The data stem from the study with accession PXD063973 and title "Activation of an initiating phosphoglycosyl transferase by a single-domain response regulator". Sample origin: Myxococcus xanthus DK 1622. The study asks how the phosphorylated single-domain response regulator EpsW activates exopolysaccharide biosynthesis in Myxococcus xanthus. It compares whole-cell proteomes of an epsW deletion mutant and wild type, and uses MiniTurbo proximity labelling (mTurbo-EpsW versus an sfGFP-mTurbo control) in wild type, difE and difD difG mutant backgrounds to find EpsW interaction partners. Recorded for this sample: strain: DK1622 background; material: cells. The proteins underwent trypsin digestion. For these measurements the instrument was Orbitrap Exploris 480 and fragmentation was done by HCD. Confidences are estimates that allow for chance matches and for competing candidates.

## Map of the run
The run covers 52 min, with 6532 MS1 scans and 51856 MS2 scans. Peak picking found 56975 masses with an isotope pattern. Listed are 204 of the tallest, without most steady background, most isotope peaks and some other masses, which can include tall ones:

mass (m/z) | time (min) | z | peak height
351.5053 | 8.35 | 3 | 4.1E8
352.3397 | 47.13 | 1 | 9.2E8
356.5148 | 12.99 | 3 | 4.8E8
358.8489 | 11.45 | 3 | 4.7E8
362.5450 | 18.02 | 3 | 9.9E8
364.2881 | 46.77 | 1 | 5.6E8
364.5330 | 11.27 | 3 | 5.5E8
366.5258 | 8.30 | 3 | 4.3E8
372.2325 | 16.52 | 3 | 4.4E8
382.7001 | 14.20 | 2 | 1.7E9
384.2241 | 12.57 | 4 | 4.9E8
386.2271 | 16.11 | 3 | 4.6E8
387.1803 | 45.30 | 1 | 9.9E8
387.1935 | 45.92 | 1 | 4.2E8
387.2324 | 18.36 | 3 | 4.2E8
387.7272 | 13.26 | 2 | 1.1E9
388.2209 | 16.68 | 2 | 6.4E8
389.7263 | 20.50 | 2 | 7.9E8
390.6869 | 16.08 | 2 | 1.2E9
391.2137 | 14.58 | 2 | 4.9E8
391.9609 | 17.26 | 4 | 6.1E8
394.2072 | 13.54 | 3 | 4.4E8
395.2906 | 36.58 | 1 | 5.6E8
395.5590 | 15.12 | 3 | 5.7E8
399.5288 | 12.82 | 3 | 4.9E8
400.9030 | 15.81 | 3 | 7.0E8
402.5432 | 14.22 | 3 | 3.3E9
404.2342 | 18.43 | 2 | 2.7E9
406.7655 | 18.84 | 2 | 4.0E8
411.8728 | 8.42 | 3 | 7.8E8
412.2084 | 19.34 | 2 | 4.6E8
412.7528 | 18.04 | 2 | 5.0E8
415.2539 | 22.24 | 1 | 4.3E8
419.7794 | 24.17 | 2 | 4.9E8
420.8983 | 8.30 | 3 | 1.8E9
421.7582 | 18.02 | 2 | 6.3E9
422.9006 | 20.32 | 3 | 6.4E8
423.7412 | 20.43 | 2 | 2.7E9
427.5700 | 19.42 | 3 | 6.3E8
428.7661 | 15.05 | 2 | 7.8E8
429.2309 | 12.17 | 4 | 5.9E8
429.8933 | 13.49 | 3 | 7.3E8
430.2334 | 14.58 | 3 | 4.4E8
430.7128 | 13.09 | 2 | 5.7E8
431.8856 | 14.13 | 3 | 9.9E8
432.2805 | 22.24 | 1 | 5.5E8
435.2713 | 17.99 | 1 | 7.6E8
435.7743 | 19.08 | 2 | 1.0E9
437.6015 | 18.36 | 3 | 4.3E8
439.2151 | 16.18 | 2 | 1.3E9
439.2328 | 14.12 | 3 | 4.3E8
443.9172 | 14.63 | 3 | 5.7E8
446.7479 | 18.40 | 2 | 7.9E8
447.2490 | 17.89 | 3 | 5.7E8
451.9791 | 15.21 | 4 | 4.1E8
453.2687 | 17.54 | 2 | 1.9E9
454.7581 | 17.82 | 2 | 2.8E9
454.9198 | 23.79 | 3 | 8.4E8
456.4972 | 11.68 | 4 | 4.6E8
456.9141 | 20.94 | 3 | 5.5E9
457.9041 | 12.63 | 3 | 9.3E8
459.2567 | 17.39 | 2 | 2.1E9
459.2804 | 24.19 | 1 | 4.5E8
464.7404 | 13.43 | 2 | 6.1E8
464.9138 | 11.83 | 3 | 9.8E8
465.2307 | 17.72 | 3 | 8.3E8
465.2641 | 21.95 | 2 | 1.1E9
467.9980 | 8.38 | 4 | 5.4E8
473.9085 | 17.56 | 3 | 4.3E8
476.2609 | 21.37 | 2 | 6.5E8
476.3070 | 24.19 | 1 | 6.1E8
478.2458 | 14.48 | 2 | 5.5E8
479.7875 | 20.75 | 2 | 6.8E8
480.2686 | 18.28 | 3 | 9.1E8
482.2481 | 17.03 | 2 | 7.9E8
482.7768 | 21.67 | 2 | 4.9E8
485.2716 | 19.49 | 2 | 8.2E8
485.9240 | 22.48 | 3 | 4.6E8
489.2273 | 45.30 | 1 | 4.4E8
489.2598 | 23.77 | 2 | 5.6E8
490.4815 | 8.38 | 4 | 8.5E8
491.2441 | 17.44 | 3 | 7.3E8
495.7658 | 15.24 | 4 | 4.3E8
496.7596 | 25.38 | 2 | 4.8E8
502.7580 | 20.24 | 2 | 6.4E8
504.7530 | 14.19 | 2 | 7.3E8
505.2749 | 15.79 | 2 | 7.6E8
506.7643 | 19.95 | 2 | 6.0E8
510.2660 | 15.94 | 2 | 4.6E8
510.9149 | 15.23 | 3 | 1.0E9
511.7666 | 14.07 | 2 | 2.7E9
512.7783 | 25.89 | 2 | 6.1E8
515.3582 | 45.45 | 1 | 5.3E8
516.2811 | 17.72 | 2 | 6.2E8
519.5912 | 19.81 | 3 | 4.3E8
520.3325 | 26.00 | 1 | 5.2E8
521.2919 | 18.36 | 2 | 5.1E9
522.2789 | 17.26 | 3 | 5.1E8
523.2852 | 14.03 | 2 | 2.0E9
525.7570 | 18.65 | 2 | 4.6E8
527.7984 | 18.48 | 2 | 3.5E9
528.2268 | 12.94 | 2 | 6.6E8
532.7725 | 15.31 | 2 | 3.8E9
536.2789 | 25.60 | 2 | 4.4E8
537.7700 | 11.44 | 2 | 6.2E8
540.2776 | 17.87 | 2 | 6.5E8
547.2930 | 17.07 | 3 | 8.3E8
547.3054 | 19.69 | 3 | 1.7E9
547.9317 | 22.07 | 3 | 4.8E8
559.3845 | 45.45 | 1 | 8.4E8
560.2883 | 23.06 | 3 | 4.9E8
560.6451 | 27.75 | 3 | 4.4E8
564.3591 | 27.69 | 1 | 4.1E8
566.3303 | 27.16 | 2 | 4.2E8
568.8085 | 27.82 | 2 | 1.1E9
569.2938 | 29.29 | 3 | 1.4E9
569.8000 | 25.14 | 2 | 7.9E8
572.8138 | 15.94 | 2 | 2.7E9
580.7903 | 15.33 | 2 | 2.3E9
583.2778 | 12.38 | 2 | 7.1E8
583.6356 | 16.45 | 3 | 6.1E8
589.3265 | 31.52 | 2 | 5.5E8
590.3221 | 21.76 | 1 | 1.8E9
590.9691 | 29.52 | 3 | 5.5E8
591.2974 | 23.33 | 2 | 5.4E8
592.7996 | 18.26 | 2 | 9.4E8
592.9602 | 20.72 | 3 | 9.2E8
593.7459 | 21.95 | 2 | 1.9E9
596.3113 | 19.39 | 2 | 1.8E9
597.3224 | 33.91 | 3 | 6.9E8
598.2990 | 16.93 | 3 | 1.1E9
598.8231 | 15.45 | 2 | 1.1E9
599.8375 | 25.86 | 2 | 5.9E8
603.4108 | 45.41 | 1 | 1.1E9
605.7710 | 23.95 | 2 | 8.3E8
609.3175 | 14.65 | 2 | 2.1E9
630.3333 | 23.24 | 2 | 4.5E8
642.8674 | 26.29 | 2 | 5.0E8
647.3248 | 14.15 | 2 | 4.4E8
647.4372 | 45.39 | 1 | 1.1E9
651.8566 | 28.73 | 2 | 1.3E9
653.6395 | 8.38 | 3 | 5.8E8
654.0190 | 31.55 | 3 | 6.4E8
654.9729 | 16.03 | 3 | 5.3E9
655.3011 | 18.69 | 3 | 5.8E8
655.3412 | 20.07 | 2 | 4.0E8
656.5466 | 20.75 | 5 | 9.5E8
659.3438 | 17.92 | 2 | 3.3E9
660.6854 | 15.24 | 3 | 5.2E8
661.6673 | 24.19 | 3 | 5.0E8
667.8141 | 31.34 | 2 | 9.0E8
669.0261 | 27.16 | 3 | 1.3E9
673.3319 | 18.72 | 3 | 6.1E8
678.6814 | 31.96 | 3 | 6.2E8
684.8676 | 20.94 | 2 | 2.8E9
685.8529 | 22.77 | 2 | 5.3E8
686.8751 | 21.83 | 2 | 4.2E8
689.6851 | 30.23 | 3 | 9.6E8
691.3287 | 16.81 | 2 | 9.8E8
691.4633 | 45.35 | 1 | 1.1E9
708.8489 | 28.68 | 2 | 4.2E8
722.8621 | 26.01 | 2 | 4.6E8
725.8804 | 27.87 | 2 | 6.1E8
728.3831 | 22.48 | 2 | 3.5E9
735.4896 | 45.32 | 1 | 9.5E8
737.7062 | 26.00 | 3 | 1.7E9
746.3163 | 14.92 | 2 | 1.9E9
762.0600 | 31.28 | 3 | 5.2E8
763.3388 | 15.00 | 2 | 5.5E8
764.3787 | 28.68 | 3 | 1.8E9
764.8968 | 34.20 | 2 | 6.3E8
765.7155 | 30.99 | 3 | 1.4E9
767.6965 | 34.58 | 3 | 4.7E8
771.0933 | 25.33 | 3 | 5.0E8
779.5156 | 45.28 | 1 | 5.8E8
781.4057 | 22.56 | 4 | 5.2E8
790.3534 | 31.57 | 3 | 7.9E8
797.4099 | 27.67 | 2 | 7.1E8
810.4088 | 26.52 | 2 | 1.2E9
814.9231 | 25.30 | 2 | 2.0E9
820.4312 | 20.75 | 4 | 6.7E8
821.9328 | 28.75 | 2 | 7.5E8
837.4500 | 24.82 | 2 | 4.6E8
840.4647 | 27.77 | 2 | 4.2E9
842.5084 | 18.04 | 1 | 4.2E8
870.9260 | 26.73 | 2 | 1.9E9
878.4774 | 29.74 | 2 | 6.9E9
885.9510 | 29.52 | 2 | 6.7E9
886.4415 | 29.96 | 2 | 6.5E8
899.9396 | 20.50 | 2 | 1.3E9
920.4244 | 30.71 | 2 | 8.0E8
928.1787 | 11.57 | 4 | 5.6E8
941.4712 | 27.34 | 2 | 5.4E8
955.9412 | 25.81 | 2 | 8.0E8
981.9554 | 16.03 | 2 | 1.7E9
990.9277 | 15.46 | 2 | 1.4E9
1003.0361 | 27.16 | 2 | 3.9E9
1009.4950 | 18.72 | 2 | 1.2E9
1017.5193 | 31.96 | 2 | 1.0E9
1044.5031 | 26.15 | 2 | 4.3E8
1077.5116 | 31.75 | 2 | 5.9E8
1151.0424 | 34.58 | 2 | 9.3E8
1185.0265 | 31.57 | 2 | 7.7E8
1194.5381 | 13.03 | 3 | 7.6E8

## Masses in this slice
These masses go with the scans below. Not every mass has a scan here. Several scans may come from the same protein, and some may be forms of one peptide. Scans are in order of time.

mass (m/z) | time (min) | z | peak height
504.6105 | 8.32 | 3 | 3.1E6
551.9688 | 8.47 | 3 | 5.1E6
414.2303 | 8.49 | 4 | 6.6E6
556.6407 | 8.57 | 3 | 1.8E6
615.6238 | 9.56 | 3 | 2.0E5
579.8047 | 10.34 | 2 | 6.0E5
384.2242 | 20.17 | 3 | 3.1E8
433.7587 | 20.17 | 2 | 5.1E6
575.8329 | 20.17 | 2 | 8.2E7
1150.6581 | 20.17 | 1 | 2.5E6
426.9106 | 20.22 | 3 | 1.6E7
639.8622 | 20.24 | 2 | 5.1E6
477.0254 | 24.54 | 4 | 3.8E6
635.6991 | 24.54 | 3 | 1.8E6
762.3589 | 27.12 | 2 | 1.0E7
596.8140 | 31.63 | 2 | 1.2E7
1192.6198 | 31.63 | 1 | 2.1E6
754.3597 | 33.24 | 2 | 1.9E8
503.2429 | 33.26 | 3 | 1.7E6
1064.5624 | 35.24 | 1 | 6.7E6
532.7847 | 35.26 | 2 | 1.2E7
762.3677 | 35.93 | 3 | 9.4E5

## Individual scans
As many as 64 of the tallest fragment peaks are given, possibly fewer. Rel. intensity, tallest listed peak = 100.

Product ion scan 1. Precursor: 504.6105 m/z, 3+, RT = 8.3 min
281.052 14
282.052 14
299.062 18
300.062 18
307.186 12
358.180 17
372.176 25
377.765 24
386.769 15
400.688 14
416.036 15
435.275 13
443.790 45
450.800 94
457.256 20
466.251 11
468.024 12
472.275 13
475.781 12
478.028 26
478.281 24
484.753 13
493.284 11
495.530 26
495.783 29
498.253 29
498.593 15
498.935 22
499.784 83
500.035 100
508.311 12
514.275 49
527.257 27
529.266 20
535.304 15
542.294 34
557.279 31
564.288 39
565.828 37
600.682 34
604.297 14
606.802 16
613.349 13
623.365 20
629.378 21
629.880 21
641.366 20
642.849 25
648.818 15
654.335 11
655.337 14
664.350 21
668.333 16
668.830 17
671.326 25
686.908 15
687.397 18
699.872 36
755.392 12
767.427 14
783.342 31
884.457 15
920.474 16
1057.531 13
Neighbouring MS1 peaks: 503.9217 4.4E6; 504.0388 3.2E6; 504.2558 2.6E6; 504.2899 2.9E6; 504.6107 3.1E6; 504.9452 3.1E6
Candidates, best first:
1) LNKVHGAQESVTTK, probability 80%
2) other, probability 20%
From: Type III secretion apparatus protein, YscI/HrpB family (MXAN_2438, Q1D9L5), if the peptide is right
Peak identities:
535.304 y5
664.350 y6
920.474 y9
1057.531 y10
529.266 y10++
642.849 y12++
699.872 y13++
498.935 prec-NH3+++

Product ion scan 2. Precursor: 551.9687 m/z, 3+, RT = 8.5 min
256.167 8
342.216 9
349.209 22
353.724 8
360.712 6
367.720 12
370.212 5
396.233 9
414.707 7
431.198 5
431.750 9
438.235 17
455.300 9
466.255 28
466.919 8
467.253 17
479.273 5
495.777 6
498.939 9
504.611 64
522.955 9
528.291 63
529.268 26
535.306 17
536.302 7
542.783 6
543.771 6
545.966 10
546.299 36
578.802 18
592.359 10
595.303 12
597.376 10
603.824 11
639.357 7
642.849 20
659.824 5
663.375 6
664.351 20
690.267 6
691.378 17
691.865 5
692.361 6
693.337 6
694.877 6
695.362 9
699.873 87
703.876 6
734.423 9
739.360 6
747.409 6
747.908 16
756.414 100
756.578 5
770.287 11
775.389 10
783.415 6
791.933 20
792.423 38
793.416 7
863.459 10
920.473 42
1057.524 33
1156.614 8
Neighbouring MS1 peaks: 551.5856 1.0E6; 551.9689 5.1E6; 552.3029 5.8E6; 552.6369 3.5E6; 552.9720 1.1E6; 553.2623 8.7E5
Candidates, best first:
1) AALNKVHGAQESVTTK, probability 99%
From: Type III secretion apparatus protein, YscI/HrpB family (MXAN_2438, Q1D9L5)
Peak identities:
349.209 y3
535.306 y5
664.351 y6
792.423 y7
863.459 y8
920.473 y9
1057.524 y10
529.268 y10++
1156.614 y11
578.802 y11++
642.849 y12++
699.873 y13++
466.919 y13+++
756.414 y14++
504.611 y14+++
791.933 y15++
528.291 y15+++
256.167 b3
370.212 b4
597.376 b6
734.423 b7
367.720 b7++
396.233 b8++
431.750 b9++
495.777 b10++
603.824 b12++
703.876 b14++
775.389 y7-NH3
747.409 y14-H2O++
747.908 y14-NH3++
783.415 y15-NH3++
595.303 b12-NH3++
694.877 b14-H2O++
695.362 b14-NH3++
342.216 a4
545.966 prec-H2O+++
546.299 prec-NH3+++
455.300 internal-LNKV
479.273 internal-NKVH

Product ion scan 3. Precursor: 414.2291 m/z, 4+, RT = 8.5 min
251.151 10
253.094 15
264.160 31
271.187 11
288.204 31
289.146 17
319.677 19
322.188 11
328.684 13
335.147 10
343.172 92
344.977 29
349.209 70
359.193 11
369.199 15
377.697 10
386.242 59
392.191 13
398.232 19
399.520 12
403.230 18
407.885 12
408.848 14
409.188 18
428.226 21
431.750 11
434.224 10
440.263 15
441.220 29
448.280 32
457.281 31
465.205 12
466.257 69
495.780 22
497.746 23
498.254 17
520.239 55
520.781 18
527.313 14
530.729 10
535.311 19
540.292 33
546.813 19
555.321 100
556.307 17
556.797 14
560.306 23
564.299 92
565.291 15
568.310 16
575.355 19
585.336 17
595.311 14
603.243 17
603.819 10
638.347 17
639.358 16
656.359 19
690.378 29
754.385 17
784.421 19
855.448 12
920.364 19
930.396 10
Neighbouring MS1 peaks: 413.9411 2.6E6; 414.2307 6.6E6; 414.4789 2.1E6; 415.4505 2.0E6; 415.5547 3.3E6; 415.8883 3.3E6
The same neutral mass as scan 2, in a different charge state and at about the same time. The peaks in common include scan 2's b9++, b10++, b12++, y3 and y5.
Candidates, best first:
1) AALNKVHGAQESVTTK, probability 90%
From: Type III secretion apparatus protein, YscI/HrpB family (MXAN_2438, Q1D9L5)
Peak identities:
349.209 y3
448.280 y4
535.311 y5
431.750 b9++
495.780 b10++
560.306 b11++
603.819 b12++
595.311 b12-NH3++
Further peaks fit a co-eluting peptide: VSREDDTTDVVHER (4+, m/z 415.20): y3 441.220, y4 540.292, y5 639.358, y6 754.385

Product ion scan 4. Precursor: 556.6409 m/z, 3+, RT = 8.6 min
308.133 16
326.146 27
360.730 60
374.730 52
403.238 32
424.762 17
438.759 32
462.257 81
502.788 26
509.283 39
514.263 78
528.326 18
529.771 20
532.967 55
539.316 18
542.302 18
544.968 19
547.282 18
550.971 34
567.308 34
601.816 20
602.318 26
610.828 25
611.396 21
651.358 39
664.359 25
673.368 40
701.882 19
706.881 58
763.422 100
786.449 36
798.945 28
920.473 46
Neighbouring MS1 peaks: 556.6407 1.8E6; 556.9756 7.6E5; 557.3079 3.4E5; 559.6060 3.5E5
Against scan 3, the neutral mass is about 14.01 Da heavier. Moved by the same mass, divided by the ion's charge: scan 3's b9++ to 438.759, b10++ to 502.788, b11++ to 567.308, b12++ to 610.828.
Candidates, best first:
1) AALNK(me)VHGAQESVTTK, probability 85%
2) other, probability 15%
From: Type III secretion apparatus protein, YscI/HrpB family (MXAN_2438, Q1D9L5)
Peak identities:
664.359 y6
920.473 y9
706.881 y13++
763.422 y14++
509.283 y14+++
798.945 y15++
532.967 y15+++
611.396 b6
374.730 b7++
403.238 b8++
438.759 b9++
502.788 b10++
567.308 b11++
610.828 b12++
601.816 b12-H2O++
602.318 b12-NH3++
651.358 b13-H2O++
701.882 b14-H2O++
550.971 prec-NH3+++

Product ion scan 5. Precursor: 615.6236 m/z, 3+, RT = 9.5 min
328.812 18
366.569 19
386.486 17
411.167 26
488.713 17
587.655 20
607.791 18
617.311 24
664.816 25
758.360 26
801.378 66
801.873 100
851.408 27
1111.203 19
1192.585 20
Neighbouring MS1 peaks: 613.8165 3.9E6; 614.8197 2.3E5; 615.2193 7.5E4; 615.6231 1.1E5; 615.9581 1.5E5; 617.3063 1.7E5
Candidates, best first: unassigned

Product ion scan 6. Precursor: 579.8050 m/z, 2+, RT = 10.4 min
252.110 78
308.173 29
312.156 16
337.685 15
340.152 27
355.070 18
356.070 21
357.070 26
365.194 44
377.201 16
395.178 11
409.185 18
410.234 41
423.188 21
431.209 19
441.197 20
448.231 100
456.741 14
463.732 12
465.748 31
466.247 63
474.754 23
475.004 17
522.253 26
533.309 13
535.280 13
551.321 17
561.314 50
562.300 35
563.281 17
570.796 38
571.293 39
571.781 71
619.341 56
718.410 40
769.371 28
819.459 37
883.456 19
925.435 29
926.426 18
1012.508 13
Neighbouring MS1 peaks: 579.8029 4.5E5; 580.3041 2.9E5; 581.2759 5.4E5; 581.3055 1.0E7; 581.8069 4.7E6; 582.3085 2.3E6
Candidates, best first:
1) (pyro)-QVETVNKTEK, probability 99%
From: Type III secretion apparatus protein, YscI/HrpB family (MXAN_2438, Q1D9L5)
Peak identities:
377.201 y3
619.341 y5
718.410 y6
819.459 y7
410.234 y7++
474.754 y8++
340.152 b3
441.197 b4
883.456 b8
1012.508 b9
465.748 y8-H2O++
466.247 y8-NH3++
423.188 b4-H2O
522.253 b5-H2O
312.156 a3
570.796 prec-H2O++
571.293 prec-NH3++

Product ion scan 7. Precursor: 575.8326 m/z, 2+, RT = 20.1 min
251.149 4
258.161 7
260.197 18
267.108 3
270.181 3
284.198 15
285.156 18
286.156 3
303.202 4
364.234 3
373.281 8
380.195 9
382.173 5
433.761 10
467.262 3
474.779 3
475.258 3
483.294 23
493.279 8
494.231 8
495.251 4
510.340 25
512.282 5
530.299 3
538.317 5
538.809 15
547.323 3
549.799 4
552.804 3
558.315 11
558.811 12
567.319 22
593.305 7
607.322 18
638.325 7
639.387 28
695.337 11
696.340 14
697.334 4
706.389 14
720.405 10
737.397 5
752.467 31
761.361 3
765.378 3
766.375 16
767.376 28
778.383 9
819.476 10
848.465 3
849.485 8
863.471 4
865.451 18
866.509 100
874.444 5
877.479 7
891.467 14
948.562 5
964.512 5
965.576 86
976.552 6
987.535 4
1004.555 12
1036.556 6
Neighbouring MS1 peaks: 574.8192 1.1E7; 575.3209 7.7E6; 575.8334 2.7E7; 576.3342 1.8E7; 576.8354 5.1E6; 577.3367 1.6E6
Candidates, best first:
1) GQVNLEHIIK, probability 99%
From: Type III secretion apparatus protein, YscI/HrpB family (MXAN_2438, Q1D9L5)
Peak identities:
260.197 y2
373.281 y3
510.340 y4
639.387 y5
752.467 y6
866.509 y7
433.761 y7++
965.576 y8
483.294 y8++
547.323 y9++
285.156 b3
512.282 b5
778.383 b7
891.467 b8
1004.555 b9
849.485 y7-NH3
474.779 y8-NH3++
538.317 y9-H2O++
538.809 y9-NH3++
382.173 b4-NH3
761.361 b7-NH3
874.444 b8-NH3
987.535 b9-NH3
863.471 a8
976.552 a9
567.319 prec-NH3++
251.149 internal-HI
267.108 internal-EH
364.234 internal-HII
380.195 internal-LEH
493.279 internal-LEHI
Further peaks fit a co-eluting peptide: IAVVAGYGDVGK (2+, m/z 574.82): b3 284.198, y3 303.202, y7 695.337, y8 766.375, y10 964.512

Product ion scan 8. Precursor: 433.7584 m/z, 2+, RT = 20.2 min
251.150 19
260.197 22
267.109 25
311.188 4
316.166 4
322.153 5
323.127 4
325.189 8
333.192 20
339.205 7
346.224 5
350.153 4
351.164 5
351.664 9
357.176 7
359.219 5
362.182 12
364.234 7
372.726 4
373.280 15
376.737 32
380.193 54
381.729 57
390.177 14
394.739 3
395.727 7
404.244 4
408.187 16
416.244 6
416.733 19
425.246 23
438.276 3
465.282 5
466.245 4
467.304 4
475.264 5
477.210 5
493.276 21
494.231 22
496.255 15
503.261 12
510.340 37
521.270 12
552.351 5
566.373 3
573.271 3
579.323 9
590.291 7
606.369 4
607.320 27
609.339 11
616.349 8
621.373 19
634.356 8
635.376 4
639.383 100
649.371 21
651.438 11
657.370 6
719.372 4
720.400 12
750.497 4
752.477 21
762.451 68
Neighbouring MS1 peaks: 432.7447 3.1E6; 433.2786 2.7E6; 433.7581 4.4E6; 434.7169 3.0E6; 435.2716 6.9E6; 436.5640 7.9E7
Relative to scan 7, this peptide measures about 284.15 Da lighter. The two peak together, so the shorter may have broken off the longer in the ion source. The peaks in common include scan 7's y2, y3, y4 and y5. Shifted by that mass: scan 7's b7 to 494.231 (b4 here), b8 to 607.320 (b5 here), b9 to 720.400 (b6 here).
Candidates, best first:
1) NLEHIIK, probability 99%
From: Type III secretion apparatus protein, YscI/HrpB family (MXAN_2438, Q1D9L5)
Peak identities:
260.197 y2
373.280 y3
510.340 y4
639.383 y5
376.737 y6++
357.176 b3
494.231 b4
607.320 b5
720.400 b6
621.373 y5-H2O
311.188 y5-H2O++
477.210 b4-NH3
590.291 b5-NH3
579.323 a5
425.246 prec-NH3++
362.182 internal-LEH-H2O
364.234 internal-HII
380.193 internal-LEH
493.276 internal-LEHI

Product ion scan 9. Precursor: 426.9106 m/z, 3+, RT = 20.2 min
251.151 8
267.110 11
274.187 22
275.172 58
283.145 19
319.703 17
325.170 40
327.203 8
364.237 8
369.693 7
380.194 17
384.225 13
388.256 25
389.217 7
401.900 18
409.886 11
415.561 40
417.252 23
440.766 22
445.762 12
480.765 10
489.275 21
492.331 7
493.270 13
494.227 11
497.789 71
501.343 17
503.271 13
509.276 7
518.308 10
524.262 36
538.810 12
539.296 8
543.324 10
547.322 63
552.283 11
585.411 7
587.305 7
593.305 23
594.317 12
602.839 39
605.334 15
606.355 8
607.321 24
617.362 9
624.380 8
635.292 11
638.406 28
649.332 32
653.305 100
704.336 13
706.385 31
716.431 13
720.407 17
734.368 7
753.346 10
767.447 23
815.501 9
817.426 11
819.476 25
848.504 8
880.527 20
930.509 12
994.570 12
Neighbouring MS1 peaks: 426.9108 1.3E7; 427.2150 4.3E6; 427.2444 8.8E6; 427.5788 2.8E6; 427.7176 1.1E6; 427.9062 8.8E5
Against scan 7, the neutral mass is about 128.06 Da heavier. Shifted by that mass: that scan's y2 to 388.256 (y3 here), y3 to 501.343 (y4 here), y4 to 638.406 (y5 here), y5 to 767.447 (y6 here), y6 to 880.527 (y7 here).
Candidates, best first:
1) GQVNLEHIIKQ, probability 99%
From: Type III secretion apparatus protein, YscI/HrpB family (MXAN_2438, Q1D9L5)
Peak identities:
275.172 y2
388.256 y3
501.343 y4
638.406 y5
319.703 y5++
767.447 y6
384.225 y6++
880.527 y7
440.766 y7++
994.570 y8
497.789 y8++
547.322 y9++
489.275 y8-NH3++
538.810 y9-NH3++
602.839 y10-NH3++
327.203 internal-VNL
364.237 internal-HII
380.194 internal-LEH
492.331 internal-HIIK

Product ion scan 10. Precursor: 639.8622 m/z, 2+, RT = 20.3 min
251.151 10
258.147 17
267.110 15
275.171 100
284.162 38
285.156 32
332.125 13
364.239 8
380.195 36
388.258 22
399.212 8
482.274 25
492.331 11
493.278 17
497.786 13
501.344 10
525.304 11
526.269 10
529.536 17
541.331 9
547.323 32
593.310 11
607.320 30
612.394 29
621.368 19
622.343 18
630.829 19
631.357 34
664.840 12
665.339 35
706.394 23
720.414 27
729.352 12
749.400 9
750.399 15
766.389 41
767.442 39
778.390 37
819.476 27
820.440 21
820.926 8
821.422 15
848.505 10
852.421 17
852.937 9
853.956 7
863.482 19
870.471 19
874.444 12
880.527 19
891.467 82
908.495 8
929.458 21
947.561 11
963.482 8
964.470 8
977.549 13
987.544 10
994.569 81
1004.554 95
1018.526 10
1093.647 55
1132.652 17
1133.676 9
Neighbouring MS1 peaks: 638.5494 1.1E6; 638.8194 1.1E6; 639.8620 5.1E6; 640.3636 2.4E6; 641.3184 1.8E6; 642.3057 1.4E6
The same neutral mass as scan 9, at another charge and at about the same time. Recurring here: that scan's y2, y3, y4, y6, y7, y8, y8++ and y9++.
Candidates, best first:
1) GQVNLEHIIKQ, probability 99%
From: Type III secretion apparatus protein, YscI/HrpB family (MXAN_2438, Q1D9L5)
Peak identities:
275.171 y2
388.258 y3
501.344 y4
767.442 y6
880.527 y7
994.569 y8
497.786 y8++
1093.647 y9
547.323 y9++
285.156 b3
778.390 b7
891.467 b8
1004.554 b9
1132.652 b10
258.147 y2-NH3
621.368 y5-NH3
977.549 y8-NH3
874.444 b8-NH3
631.357 prec-NH3++
251.151 internal-HI
267.110 internal-EH
380.195 internal-LEH
492.331 internal-HIIK
493.278 internal-LEHI

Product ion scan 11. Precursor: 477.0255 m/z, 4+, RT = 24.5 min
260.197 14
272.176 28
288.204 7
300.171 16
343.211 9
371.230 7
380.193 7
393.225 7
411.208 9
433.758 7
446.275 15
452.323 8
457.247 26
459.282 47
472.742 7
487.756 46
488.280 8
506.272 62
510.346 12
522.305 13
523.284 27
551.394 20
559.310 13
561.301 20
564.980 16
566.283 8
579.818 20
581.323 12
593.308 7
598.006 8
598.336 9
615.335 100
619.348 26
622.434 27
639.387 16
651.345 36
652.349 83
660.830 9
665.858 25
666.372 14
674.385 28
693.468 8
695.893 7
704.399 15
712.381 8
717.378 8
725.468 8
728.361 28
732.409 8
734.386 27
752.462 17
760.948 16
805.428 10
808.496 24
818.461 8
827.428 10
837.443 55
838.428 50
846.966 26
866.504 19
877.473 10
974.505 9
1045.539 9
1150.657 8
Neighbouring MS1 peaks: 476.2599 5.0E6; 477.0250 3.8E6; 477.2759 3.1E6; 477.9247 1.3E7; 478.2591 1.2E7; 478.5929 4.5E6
Compared with scan 7, this peptide measures about 754.42 Da heavier. Shared peaks include scan 7's y2, y4, y5, y6, y7 and y7++.
Candidates, best first:
1) IVGDLEKGQVNLEHIIK, probability 90%
From: Type III secretion apparatus protein, YscI/HrpB family (MXAN_2438, Q1D9L5)
Peak identities:
260.197 y2
510.346 y4
639.387 y5
752.462 y6
866.504 y7
433.758 y7++
1150.657 y10
704.399 y12++
760.948 y13++
818.461 y14++
846.966 y15++
564.980 y15+++
598.006 y16+++
695.893 y12-NH3++
598.336 y16+++ isotope

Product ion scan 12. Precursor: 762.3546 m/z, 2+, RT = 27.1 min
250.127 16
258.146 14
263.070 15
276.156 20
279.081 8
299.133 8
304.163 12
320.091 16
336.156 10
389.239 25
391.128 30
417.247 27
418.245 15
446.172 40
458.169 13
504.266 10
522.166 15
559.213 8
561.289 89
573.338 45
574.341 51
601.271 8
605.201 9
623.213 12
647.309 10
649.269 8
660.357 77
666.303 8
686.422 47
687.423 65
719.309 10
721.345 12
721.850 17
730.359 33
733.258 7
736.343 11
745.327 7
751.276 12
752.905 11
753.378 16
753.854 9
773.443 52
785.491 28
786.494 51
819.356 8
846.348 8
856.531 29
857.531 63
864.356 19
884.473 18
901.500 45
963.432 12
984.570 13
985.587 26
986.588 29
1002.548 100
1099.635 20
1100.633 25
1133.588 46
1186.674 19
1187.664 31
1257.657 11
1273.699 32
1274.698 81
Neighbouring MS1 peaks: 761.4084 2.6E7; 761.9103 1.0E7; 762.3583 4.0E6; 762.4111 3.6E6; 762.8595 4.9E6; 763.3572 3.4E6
Candidates, best first:
1) AGDM(ox)MTQIVGDLEK, probability 99%
From: Type III secretion apparatus protein, YscI/HrpB family (MXAN_2438, Q1D9L5)
Peak identities:
276.156 y2
389.239 y3
504.266 y4
561.289 y5
660.357 y6
773.443 y7
901.500 y8
1002.548 y9
1133.588 y10
391.128 b4
522.166 b5
623.213 b6
751.276 b7
864.356 b8
963.432 b9
258.146 y2-H2O
884.473 y8-NH3
458.169 b5-CH4SO
605.201 b6-H2O
733.258 b7-H2O
846.348 b8-H2O
730.359 prec-CH4SO++
320.091 internal-GDM(ox)
Further peaks fit a co-eluting peptide: TFSSNQAVLGVIER (2+, m/z 760.91): y2 304.163, b3 336.156, y3 417.247, y5 573.338, y6 686.422, y7 785.491, y8 856.531

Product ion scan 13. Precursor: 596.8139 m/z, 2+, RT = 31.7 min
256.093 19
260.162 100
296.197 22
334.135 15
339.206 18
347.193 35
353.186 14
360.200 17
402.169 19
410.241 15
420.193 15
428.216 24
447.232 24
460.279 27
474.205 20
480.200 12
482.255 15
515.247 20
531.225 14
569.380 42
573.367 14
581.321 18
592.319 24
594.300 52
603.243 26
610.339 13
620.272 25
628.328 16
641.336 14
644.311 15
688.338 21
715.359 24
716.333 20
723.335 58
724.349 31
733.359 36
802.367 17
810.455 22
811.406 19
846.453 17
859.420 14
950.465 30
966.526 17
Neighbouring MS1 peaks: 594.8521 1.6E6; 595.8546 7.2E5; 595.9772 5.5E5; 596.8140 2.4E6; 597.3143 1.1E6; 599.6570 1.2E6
Candidates, best first:
1) AFSNAELLSLQ, probability 99%
From: Type III secretion apparatus protein, YscI/HrpB family (MXAN_2438, Q1D9L5)
Peak identities:
260.162 y2
347.193 y3
460.279 y4
573.367 y5
420.193 b4
620.272 b6
733.359 b7
846.453 b8
474.205 b5-NH3
603.243 b6-NH3
715.359 b7-H2O
716.333 b7-NH3
428.216 internal-NAEL

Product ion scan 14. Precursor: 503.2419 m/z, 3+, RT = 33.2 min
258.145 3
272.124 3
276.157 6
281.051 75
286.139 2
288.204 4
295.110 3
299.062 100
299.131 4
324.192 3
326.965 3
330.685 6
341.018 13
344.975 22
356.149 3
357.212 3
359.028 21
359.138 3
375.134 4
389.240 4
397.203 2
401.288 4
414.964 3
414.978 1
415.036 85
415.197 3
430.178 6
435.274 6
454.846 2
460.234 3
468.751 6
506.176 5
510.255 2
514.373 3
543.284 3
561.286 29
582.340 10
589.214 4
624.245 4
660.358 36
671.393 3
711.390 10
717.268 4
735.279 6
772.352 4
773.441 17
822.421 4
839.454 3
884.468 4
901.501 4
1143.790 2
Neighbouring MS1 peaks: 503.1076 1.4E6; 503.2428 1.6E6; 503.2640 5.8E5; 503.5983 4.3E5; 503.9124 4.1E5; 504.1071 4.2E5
Relative to scan 12, this peptide measures about 15.99 Da lighter. Recurring here: that scan's y2, y3, y5, y6, y7 and y8. Moved by the same mass: scan 12's b4 to 375.134, b5 to 506.176, b7 to 735.279.
Candidates, best first:
1) AGDMMTQIVGDLEK, probability 99%
From: Type III secretion apparatus protein, YscI/HrpB family (MXAN_2438, Q1D9L5)
Peak identities:
276.157 y2
389.240 y3
561.286 y5
660.358 y6
330.685 y6++
773.441 y7
901.501 y8
375.134 b4
506.176 b5
735.279 b7
258.145 y2-H2O
543.284 y5-H2O
884.468 y8-NH3
589.214 b6-H2O
717.268 b7-H2O
272.124 internal-VGD
286.139 internal-GDL

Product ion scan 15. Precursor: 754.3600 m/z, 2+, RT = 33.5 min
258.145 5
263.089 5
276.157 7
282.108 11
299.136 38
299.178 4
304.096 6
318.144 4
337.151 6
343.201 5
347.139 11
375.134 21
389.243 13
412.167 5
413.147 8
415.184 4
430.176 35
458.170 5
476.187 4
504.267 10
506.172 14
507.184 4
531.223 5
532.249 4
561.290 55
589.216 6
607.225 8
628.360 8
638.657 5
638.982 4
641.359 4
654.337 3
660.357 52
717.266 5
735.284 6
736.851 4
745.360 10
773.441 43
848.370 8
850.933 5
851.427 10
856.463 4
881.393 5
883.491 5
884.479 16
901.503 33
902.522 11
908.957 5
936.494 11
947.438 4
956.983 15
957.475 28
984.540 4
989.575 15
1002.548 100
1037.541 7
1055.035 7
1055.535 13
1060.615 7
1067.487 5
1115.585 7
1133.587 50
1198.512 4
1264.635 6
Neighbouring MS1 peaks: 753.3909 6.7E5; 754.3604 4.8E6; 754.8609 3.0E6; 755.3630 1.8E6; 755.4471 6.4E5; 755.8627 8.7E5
Same neutral mass as scan 14, at another charge and at about the same time. Recurring here: scan 14's b5, b7, y2, y3, y5, y6, y7 and y8.
Candidates, best first:
1) AGDMMTQIVGDLEK, probability 99%
From: Type III secretion apparatus protein, YscI/HrpB family (MXAN_2438, Q1D9L5)
Peak identities:
276.157 y2
389.243 y3
504.267 y4
561.290 y5
660.357 y6
773.441 y7
901.503 y8
1002.548 y9
1133.587 y10
1264.635 y11
375.134 b4
506.172 b5
607.225 b6
735.284 b7
848.370 b8
947.438 b9
258.145 y2-H2O
883.491 y8-H2O
884.479 y8-NH3
984.540 y9-H2O
1115.585 y10-H2O
589.216 b6-H2O
717.266 b7-H2O
347.139 a4
745.360 prec-H2O++
263.089 internal-MM
304.096 internal-GDM
343.201 internal-TQI
415.184 internal-GDLE

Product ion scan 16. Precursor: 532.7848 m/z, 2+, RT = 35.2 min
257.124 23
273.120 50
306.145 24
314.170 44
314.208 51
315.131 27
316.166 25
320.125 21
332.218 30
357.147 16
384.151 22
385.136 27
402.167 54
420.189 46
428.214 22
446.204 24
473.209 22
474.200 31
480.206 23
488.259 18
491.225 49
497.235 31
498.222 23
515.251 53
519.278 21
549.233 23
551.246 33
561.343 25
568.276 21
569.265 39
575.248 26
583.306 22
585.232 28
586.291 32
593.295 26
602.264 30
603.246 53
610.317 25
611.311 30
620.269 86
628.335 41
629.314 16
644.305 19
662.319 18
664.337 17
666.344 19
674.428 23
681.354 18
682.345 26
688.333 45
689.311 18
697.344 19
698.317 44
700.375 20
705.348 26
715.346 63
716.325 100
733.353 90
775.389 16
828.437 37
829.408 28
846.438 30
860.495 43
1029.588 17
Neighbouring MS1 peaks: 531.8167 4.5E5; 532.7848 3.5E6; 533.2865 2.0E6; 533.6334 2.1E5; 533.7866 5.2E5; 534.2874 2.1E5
Relative to scan 13, the neutral mass is about 128.06 Da lighter. The peaks in common include scan 13's b4, b6, b7 and b8. Shifted by that mass: that scan's y4 to 332.218 (y3 here).
Candidates, best first:
1) AFSNAELLSL, probability 99%
From: Type III secretion apparatus protein, YscI/HrpB family (MXAN_2438, Q1D9L5)
Peak identities:
332.218 y3
306.145 b3
420.189 b4
491.225 b5
620.269 b6
733.353 b7
846.438 b8
314.208 y3-H2O
474.200 b5-NH3
603.246 b6-NH3
715.346 b7-H2O
716.325 b7-NH3
829.408 b8-NH3
273.120 internal-SNA
314.170 internal-AEL
315.131 internal-NAE
428.214 internal-NAEL

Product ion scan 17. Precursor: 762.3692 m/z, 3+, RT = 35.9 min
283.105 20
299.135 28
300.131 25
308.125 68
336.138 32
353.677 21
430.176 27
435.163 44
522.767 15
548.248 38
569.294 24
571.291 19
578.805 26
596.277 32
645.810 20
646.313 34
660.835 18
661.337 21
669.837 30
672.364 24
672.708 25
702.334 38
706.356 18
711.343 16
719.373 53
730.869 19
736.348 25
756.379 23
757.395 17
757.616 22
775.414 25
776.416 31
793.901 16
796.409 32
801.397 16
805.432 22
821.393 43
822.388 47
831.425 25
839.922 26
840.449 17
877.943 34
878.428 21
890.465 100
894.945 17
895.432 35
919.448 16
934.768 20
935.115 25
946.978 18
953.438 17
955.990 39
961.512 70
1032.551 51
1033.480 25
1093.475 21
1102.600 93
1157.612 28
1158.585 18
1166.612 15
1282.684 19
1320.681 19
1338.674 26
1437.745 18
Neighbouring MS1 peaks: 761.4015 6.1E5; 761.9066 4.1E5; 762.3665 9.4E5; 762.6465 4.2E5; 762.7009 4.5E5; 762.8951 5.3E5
Relative to scan 15, this peptide measures about 777.38 Da heavier. Shifted by that mass: scan 15's y3 to 1166.612 (y10 here), y5 to 1338.674 (y12 here), y6 to 1437.745 (y13 here).
Candidates, best first:
1) AGDMMTQIVGDLEKGQVNLEH, probability 85%
2) other, probability 15%
From: Type III secretion apparatus protein, YscI/HrpB family (MXAN_2438, Q1D9L5)
Peak identities:
796.409 y7
1166.612 y10
1338.674 y12
669.837 y12++
1437.745 y13
719.373 y13++
890.465 y16++
955.990 y17++
660.835 y12-H2O++
831.425 y15-NH3++
946.978 y17-H2O++
736.348 b14-H2O++
878.428 b17-H2O++
756.379 prec-H2O+++
661.337 y12-H2O++ isotope

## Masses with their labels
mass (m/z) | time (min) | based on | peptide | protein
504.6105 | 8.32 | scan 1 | LNKVHGAQESVTTK (uncertain) | Type III secretion apparatus protein, YscI/HrpB family (Q1D9L5), if the peptide is right
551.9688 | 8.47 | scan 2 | AALNKVHGAQESVTTK | Type III secretion apparatus protein, YscI/HrpB family (Q1D9L5)
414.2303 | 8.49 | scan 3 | AALNKVHGAQESVTTK | Type III secretion apparatus protein, YscI/HrpB family (Q1D9L5)
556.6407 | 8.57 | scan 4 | AALNK(me)VHGAQESVTTK | Type III secretion apparatus protein, YscI/HrpB family (Q1D9L5)
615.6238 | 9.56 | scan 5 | not assigned | -
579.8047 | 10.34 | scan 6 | (pyro)-QVETVNKTEK | Type III secretion apparatus protein, YscI/HrpB family (Q1D9L5)
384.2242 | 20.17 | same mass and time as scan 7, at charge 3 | GQVNLEHIIK | Type III secretion apparatus protein, YscI/HrpB family (Q1D9L5)
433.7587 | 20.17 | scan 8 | NLEHIIK | Type III secretion apparatus protein, YscI/HrpB family (Q1D9L5)
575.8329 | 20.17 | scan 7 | GQVNLEHIIK | Type III secretion apparatus protein, YscI/HrpB family (Q1D9L5)
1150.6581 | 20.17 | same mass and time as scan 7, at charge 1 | GQVNLEHIIK | Type III secretion apparatus protein, YscI/HrpB family (Q1D9L5)
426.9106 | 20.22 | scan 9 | GQVNLEHIIKQ | Type III secretion apparatus protein, YscI/HrpB family (Q1D9L5)
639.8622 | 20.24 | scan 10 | GQVNLEHIIKQ | Type III secretion apparatus protein, YscI/HrpB family (Q1D9L5)
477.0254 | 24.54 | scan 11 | IVGDLEKGQVNLEHIIK | Type III secretion apparatus protein, YscI/HrpB family (Q1D9L5)
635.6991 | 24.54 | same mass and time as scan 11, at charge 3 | IVGDLEKGQVNLEHIIK | Type III secretion apparatus protein, YscI/HrpB family (Q1D9L5)
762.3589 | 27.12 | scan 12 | AGDM(ox)MTQIVGDLEK | Type III secretion apparatus protein, YscI/HrpB family (Q1D9L5)
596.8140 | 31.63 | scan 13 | AFSNAELLSLQ | Type III secretion apparatus protein, YscI/HrpB family (Q1D9L5)
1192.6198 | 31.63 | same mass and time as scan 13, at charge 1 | AFSNAELLSLQ | Type III secretion apparatus protein, YscI/HrpB family (Q1D9L5)
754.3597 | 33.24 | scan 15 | AGDMMTQIVGDLEK | Type III secretion apparatus protein, YscI/HrpB family (Q1D9L5)
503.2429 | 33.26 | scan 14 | AGDMMTQIVGDLEK | Type III secretion apparatus protein, YscI/HrpB family (Q1D9L5)
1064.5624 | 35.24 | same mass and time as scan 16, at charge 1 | AFSNAELLSL | Type III secretion apparatus protein, YscI/HrpB family (Q1D9L5)
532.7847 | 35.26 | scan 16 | AFSNAELLSL | Type III secretion apparatus protein, YscI/HrpB family (Q1D9L5)
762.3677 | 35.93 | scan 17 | AGDMMTQIVGDLEKGQVNLEH | Type III secretion apparatus protein, YscI/HrpB family (Q1D9L5)

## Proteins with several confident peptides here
- Scans 2, 3, 4, 6, 7, 8, 9, 10, 11, 12, 13, 14, 15, 16 and 17: 10 peptides of Type III secretion apparatus protein, YscI/HrpB family (MXAN_2438, Q1D9L5). These scans cover residues 24-49, 66-90 and 96-106 of its 138 residues. Scan 1 may belong here too.